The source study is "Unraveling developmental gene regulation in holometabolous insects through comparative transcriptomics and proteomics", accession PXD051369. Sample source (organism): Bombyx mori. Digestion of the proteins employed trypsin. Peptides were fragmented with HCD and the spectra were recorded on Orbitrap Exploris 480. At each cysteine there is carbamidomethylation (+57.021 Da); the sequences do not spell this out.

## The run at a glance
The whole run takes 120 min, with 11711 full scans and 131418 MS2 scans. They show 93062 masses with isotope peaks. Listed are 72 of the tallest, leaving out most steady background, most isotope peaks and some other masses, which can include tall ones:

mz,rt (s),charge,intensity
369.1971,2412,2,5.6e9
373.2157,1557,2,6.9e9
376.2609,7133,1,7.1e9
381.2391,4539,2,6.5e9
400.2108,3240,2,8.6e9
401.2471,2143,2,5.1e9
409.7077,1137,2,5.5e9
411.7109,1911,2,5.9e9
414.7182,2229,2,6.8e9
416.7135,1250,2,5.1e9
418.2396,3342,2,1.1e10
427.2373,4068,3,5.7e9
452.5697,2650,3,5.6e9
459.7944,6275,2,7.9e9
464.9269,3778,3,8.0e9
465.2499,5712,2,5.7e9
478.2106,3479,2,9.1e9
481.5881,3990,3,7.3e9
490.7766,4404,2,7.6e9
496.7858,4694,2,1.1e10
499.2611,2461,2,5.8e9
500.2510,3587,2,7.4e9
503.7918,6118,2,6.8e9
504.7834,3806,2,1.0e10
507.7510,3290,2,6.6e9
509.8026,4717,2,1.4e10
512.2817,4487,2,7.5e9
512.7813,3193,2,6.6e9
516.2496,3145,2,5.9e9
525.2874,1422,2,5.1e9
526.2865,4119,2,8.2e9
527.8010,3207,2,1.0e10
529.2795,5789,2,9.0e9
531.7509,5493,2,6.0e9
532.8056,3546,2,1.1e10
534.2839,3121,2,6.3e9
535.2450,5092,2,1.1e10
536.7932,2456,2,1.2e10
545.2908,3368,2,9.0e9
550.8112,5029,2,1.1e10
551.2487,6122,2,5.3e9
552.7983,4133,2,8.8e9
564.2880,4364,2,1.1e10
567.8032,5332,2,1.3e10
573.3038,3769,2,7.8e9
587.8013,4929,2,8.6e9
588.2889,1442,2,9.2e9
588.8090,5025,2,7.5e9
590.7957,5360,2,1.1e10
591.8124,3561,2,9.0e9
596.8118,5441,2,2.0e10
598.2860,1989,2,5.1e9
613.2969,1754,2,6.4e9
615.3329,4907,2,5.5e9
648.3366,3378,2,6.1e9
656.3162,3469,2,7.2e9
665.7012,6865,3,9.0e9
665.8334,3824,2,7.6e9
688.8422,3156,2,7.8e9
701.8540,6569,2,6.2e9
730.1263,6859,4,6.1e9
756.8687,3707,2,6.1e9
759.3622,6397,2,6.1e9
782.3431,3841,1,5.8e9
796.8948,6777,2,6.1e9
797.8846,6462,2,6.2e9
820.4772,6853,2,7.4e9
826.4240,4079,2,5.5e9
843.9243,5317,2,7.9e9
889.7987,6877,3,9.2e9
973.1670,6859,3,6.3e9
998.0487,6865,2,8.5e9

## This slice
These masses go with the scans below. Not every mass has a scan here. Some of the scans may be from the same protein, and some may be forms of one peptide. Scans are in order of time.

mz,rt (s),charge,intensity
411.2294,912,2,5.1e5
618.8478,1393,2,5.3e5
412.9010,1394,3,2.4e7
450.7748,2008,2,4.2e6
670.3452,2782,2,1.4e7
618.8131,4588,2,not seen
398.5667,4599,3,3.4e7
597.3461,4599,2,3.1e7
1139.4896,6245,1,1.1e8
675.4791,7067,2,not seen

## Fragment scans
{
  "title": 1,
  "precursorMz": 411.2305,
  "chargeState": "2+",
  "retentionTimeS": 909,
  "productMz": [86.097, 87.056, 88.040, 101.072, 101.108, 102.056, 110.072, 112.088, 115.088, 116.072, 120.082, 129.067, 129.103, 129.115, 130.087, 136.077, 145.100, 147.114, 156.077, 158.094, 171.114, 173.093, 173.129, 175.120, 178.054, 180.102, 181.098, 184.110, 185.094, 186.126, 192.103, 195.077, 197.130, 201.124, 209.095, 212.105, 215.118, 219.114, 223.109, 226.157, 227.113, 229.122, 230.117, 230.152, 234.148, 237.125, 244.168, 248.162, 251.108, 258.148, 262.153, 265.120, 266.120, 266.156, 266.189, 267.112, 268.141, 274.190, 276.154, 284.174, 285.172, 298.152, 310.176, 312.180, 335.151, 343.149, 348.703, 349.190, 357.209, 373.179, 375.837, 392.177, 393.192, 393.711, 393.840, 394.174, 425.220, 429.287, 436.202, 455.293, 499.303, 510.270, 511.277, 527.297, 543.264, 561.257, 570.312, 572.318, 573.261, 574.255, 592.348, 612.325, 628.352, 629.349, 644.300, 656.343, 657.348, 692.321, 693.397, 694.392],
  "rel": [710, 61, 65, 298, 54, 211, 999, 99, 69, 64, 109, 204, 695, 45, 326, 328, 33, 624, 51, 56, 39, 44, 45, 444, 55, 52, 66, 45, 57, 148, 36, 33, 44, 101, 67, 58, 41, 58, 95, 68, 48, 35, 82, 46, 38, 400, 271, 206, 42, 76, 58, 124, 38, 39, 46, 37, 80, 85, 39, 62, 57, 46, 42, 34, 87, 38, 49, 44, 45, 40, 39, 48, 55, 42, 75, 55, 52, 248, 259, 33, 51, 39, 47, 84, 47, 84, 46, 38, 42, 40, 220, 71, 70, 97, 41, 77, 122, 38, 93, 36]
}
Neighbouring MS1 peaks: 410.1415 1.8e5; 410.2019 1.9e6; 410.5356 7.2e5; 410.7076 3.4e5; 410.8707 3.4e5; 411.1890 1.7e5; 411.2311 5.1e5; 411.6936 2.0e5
Suggested sequence: GATYGKPK
Assignment confidence: 95%
Not ruled out: -
From: Ribosomal protein L15 (RpL15, Q5UAS3)
Peak identities: 147.114: y1 +K, 244.168: y2 +P, 429.287: y4 +GK, 592.348: y5 +Y, 693.397: y6 +T, 129.067: b2 +GA, 230.117: b3 +T, 129.103: y1-18, 130.087: y1-17, 226.157: y2-18, 212.105: b3-18, 657.348: b7-18, 101.072: a2, 349.190: int(YGK), 101.108: imm K, 136.077: imm Y
Looks chimeric with: QRIEEHTCR, 3+, precursor 410.20. Ions: 175.120: y1, 285.172: b2, 335.151: y2, 436.202: y3, 527.297: b4, 573.261: y4, 656.343: b5

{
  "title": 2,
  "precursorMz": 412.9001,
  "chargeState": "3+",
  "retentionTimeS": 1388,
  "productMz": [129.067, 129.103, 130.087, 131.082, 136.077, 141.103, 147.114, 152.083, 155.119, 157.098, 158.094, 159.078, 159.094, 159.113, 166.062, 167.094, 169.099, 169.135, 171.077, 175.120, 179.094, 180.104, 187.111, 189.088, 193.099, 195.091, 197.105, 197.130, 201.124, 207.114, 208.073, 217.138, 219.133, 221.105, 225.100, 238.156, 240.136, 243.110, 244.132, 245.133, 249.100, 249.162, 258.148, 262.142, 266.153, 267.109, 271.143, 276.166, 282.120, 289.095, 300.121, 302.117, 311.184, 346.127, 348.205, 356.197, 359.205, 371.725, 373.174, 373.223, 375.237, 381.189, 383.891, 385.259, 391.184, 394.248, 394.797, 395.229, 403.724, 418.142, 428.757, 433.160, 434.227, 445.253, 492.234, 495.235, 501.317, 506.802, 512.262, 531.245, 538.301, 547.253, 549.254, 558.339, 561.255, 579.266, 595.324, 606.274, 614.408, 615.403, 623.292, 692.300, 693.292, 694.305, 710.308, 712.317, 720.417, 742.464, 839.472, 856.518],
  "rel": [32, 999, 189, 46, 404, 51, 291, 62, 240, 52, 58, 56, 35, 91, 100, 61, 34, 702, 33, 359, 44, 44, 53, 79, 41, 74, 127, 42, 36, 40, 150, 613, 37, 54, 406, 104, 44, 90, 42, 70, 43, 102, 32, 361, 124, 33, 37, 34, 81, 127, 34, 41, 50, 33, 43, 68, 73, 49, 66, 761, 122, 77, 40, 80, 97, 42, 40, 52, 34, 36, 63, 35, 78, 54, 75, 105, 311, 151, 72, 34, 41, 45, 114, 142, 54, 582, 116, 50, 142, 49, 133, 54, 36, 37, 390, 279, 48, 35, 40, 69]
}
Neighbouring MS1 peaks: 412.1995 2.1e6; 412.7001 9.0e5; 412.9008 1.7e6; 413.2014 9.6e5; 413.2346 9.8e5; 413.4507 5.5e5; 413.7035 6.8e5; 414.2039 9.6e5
Suggested sequence: SHGVNQLKPTR
Assignment confidence: 99%
Not ruled out: -
From: Ribosomal protein L15 (RpL15, Q5UAS3)
Peak identities: 175.120: y1 +R, 276.166: y2 +T, 373.223: y3 +P, 187.111: y3^2, 501.317: y4 +K, 614.408: y5 +L, 742.464: y6 +Q, 856.518: y7 +N, 428.757: y7^2, 506.802: y9^2 +GV, 383.891: y10^3 +H, 225.100: b2 +SH, 282.120: b3 +G, 381.189: b4 +V, 495.235: b5 +N, 623.292: b6 +Q, 158.094: y1-17, 356.197: y3-17, 839.472: y7-17, 606.274: b6-17, 197.105: a2, 271.143: int(GVN)

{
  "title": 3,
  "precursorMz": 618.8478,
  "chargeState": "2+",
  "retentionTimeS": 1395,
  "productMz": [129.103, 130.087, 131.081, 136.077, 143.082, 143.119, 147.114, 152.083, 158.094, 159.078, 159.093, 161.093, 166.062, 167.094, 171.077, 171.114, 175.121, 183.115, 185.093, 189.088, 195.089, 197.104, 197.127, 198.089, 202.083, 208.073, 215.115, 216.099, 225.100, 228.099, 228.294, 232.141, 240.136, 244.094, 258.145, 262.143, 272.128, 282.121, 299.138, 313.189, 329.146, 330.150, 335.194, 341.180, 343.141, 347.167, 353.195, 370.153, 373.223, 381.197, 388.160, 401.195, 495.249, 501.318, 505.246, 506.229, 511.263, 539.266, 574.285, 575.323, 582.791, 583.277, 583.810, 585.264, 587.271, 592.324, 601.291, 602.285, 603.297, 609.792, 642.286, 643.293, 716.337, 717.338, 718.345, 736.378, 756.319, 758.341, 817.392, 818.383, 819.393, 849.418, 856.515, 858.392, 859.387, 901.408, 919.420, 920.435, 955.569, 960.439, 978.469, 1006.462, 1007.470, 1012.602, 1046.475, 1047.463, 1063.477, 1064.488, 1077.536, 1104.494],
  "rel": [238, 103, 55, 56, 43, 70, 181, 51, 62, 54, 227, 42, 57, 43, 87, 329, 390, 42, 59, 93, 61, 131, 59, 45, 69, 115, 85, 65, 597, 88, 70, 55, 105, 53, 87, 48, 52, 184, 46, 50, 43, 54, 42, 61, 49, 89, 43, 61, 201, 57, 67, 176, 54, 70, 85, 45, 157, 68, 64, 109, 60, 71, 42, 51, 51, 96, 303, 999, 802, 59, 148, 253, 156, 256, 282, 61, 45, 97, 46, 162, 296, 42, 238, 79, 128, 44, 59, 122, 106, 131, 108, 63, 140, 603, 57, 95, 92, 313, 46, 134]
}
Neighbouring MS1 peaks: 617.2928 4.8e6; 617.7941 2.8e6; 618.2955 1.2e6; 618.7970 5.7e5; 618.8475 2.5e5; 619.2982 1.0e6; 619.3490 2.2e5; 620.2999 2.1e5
Same neutral mass as scan 2, at another charge and at about the same time. Recurring here: that scan's b2, b3, b4, y1, y3, y4 and y7.
Suggested sequence: SHGVNQLKPTR
Assignment confidence: 99%
Not ruled out: -
From: Ribosomal protein L15 (RpL15, Q5UAS3)
Peak identities: 175.121: y1 +R, 373.223: y3 +PT, 501.318: y4 +K, 856.515: y7 +NQL, 955.569: y8 +V, 1012.602: y9 +G, 575.323: y10^2 +H, 225.100: b2 +SH, 282.121: b3 +G, 381.197: b4 +V, 736.378: b7 +NQL, 158.094: y1-17, 197.104: a2, 353.195: a4

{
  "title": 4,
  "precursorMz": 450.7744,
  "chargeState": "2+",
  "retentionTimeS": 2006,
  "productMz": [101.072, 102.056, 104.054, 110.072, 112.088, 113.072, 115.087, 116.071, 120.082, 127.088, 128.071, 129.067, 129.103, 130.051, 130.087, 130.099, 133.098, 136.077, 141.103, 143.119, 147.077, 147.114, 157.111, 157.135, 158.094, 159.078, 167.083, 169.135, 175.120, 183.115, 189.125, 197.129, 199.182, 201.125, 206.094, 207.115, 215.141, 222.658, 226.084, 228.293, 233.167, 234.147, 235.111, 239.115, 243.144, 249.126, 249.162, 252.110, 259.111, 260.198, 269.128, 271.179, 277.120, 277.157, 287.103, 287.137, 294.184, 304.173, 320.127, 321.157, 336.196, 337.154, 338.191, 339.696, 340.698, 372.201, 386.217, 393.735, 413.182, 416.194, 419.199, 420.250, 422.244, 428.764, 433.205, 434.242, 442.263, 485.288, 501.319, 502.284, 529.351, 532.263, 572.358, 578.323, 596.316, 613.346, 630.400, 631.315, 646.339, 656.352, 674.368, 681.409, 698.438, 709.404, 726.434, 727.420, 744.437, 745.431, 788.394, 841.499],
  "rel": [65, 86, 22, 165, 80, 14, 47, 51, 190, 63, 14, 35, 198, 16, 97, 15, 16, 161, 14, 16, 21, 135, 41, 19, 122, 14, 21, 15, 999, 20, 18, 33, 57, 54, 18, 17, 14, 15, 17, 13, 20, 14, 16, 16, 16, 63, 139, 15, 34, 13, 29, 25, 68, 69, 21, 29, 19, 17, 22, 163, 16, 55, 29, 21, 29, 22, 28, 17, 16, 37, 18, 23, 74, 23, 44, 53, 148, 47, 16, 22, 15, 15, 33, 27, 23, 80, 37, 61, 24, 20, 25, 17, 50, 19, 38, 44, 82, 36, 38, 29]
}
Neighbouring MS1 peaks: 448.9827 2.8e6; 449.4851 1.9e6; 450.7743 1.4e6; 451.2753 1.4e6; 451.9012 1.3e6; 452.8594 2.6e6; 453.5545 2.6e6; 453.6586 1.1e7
Suggested sequence: RNTLQLR
Assignment confidence: 99%
Not ruled out: -
From: Ribosomal protein L15 (RpL15, Q5UAS3)
Peak identities: 175.120: y1 +R, 529.351: y4 +LQL, 630.400: y5 +T, 744.437: y6 +N, 372.201: b3 +RNT, 485.288: b4 +L, 243.144: b4^2, 613.346: b5 +Q, 726.434: b6 +L, 157.111: y1-18, 158.094: y1-17, 271.179: y2-17, 727.420: y6-17, 596.316: b5-17, 709.404: b6-17, 698.438: a6, 442.263: prec-17^2, 101.072: imm Q, 112.088: imm R-17

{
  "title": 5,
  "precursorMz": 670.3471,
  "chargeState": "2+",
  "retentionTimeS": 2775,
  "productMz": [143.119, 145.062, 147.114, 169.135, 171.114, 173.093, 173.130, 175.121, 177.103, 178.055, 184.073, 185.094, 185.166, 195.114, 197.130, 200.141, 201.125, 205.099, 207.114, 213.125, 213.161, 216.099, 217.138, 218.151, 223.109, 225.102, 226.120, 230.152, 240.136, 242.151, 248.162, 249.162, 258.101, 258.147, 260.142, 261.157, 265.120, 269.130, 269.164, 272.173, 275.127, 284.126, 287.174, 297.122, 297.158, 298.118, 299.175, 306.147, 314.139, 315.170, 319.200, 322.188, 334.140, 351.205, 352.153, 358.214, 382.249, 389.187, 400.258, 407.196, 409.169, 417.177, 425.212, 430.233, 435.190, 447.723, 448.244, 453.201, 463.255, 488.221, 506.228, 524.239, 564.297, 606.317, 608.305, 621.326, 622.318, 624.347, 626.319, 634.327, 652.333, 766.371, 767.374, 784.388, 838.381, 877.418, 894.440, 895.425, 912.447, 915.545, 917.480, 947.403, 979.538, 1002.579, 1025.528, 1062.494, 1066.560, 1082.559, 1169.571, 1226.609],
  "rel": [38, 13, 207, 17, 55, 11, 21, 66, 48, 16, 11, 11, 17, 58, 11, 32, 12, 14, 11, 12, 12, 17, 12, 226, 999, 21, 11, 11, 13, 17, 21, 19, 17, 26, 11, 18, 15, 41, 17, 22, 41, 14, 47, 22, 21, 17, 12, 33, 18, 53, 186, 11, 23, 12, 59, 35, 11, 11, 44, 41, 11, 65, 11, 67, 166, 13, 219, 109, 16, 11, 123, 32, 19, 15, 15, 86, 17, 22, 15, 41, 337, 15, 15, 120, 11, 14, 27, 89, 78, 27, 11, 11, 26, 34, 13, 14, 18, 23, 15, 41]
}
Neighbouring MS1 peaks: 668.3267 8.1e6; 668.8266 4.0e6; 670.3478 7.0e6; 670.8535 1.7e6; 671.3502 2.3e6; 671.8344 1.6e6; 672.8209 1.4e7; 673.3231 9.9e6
Suggested sequence: IGSGIQYGTNTTK
Assignment confidence: 99%
Not ruled out: -
From: Ras-related GTP-binding protein 4b (692901, Q2F5W7)
Peak identities: 147.114: y1 +K, 248.162: y2 +T, 463.255: y4 +NT, 564.297: y5 +T, 621.326: y6 +G, 784.388: y7 +Y, 912.447: y8 +Q, 1025.528: y9 +I, 1082.559: y10 +G, 1226.609: y12 +GS, 171.114: b2 +IG, 258.147: b3 +S, 315.170: b4 +G, 766.371: y7-18, 894.440: y8-18, 895.425: y8-17, 447.723: y8-18^2, 240.136: b3-18, 297.158: b4-18, 143.119: a2, 230.152: a3, 287.174: a4, 299.175: int(GIQ)

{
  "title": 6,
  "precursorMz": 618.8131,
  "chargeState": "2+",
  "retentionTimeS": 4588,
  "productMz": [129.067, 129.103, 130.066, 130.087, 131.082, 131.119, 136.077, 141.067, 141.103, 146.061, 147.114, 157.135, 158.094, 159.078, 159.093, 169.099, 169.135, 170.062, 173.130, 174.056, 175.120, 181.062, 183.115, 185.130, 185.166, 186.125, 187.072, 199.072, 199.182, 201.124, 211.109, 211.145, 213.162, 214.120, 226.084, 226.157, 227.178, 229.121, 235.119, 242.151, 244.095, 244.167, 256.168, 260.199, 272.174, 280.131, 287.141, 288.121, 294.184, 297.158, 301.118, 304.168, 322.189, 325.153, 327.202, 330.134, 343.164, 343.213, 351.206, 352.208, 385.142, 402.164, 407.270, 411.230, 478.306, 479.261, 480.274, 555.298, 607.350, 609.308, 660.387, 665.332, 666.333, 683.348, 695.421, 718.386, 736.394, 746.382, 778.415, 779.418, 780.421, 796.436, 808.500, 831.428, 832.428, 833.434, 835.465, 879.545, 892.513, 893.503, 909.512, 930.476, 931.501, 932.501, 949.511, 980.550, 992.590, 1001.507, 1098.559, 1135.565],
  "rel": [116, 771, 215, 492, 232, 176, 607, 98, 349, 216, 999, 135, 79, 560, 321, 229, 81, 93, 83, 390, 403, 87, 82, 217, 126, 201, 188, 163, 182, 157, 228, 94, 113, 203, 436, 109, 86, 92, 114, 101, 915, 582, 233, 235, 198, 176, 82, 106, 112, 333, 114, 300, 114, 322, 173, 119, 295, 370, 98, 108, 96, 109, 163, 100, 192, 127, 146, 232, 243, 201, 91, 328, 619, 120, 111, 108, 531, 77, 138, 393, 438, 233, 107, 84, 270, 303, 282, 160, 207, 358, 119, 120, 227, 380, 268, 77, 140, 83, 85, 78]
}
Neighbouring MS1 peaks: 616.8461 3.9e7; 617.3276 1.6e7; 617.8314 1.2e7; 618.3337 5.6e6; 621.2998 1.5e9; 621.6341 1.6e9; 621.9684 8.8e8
Suggested sequence: TGENVEEAFLK
Assignment confidence: 99%
Not ruled out: -
From: Ras-related GTP-binding protein 4b (692901, Q2F5W7)
Peak identities: 147.114: y1 +K, 260.199: y2 +L, 407.270: y3 +F, 478.306: y4 +A, 607.350: y5 +E, 736.394: y6 +E, 835.465: y7 +V, 949.511: y8 +N, 1135.565: y10 +GE, 159.078: b2 +TG, 288.121: b3 +E, 402.164: b4 +N, 129.103: y1-18, 130.087: y1-17, 718.386: y6-18, 931.501: y8-18, 141.067: b2-18, 385.142: b4-17, 131.082: a2, 301.118: int(GEN), 330.134: int(EEA)
Looks chimeric with: ENVLIGEGAGFK, 2+, precursor 617.33. Ions: 244.095: b2, 294.184: y2, 343.164: b3, 351.206: y3, 479.261: y5, 665.332: y7, 778.415: y8

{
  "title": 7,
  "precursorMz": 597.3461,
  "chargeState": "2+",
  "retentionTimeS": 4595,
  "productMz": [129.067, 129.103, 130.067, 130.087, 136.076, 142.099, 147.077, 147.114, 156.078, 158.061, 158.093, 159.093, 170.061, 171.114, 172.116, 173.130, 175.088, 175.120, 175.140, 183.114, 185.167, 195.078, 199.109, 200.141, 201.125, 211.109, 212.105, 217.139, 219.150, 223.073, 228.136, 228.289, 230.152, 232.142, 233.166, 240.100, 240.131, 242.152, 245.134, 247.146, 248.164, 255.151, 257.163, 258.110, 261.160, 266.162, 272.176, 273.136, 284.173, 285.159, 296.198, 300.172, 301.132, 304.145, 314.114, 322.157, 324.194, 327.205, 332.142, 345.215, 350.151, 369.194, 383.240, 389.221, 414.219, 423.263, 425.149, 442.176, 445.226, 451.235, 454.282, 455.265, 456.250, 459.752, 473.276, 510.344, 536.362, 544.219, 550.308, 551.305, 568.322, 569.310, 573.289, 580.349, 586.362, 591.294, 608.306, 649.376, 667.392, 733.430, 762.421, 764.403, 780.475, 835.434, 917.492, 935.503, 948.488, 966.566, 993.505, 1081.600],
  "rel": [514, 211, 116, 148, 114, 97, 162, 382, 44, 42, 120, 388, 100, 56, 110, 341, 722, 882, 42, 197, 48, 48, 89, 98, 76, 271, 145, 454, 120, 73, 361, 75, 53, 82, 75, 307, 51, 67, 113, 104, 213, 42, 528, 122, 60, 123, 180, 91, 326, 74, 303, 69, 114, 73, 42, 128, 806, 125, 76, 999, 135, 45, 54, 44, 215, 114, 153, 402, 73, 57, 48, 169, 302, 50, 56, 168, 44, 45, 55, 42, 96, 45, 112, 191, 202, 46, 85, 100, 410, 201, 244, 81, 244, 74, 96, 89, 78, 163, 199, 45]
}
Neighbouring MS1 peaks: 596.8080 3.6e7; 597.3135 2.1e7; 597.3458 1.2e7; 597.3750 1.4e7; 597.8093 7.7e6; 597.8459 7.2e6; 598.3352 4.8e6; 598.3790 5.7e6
Suggested sequence: INWIVNAVHK
Assignment confidence: 99%
Not ruled out: -
From: Ribosomal protein L15 (RpL15, Q5UAS3)
Peak identities: 147.114: y1 +K, 284.173: y2 +H, 383.240: y3 +V, 454.282: y4 +A, 568.322: y5 +N, 667.392: y6 +V, 780.475: y7 +I, 966.566: y8 +W, 228.136: b2 +IN, 414.219: b3 +W, 129.103: y1-18, 130.087: y1-17, 266.162: y2-18, 551.305: y5-17, 211.109: b2-17, 200.141: a2, 159.093: imm W

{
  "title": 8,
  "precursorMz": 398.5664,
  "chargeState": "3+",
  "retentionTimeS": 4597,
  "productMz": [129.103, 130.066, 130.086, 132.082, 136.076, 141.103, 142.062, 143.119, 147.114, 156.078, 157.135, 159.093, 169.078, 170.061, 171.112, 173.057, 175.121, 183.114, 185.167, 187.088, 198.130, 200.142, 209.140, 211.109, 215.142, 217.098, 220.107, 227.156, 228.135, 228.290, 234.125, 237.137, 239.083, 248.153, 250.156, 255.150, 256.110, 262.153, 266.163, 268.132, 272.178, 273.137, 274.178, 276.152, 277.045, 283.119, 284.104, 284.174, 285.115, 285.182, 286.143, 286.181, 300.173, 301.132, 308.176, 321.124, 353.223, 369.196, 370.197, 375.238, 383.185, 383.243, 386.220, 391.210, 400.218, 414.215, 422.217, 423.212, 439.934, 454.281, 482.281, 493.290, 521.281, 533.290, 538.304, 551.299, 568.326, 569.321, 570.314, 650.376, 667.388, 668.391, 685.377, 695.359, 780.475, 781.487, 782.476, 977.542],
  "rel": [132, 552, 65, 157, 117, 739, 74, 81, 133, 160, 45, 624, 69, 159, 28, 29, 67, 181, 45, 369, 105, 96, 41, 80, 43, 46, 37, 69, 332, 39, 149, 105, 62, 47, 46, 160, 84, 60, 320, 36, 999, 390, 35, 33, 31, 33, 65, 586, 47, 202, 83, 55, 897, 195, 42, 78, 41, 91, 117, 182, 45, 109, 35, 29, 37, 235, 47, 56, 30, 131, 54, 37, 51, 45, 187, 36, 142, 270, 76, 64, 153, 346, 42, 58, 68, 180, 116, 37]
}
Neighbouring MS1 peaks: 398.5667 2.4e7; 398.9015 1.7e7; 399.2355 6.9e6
The same neutral mass as scan 7, at another charge and at about the same time. The peaks in common include scan 7's b3, y1, y2, y3, y4, y5, y6 and y7.
Suggested sequence: INWIVNAVHK
Assignment confidence: 99%
Not ruled out: -
From: Ribosomal protein L15 (RpL15, Q5UAS3)
Peak identities: 147.114: y1 +K, 284.174: y2 +H, 383.243: y3 +V, 454.281: y4 +A, 568.326: y5 +N, 667.388: y6 +V, 780.475: y7 +I, 228.135: b2 +IN, 414.215: b3 +W, 129.103: y1-18, 130.086: y1-17, 266.163: y2-18, 551.299: y5-17, 276.152: y5-17^2, 211.109: b2-17, 200.142: a2, 386.220: a3, 308.176: int(AVH), 422.217: int(NAVH), 159.093: imm W

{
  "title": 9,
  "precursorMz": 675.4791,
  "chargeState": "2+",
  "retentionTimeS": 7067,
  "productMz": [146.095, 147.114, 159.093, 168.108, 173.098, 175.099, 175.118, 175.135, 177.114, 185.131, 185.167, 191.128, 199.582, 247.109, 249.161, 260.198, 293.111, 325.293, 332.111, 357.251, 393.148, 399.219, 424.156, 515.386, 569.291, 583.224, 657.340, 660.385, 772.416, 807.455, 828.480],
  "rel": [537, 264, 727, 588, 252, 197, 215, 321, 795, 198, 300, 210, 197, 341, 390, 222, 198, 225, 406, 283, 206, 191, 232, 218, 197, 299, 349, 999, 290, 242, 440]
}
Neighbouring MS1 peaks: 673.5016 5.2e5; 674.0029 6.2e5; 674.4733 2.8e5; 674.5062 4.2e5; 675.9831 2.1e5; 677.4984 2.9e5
Suggested sequence: no confident match

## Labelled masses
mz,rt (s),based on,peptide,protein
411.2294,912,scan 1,GATYGKPK,RpL15
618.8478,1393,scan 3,SHGVNQLKPTR,RpL15
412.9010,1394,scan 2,SHGVNQLKPTR,RpL15
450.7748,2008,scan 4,RNTLQLR,RpL15
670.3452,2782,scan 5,IGSGIQYGTNTTK,Ras-related GTP-binding protein 4b (Q2F5W7)
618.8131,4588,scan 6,TGENVEEAFLK,Ras-related GTP-binding protein 4b (Q2F5W7)
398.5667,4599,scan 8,INWIVNAVHK,RpL15
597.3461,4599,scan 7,INWIVNAVHK,RpL15
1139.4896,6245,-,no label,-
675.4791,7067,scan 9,no label,-

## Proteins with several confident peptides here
- Scans 1, 2, 3, 4, 7 and 8: 4 peptides of Ribosomal protein L15 (RpL15, Q5UAS3). These scans cover residues 78-96, 148-157 and 195-201 of its 204 residues.
- Scans 5 and 6: 2 peptides of Ras-related GTP-binding protein 4b (692901, Q2F5W7). These scans cover residues 154-164 and 183-195 of its 214 residues.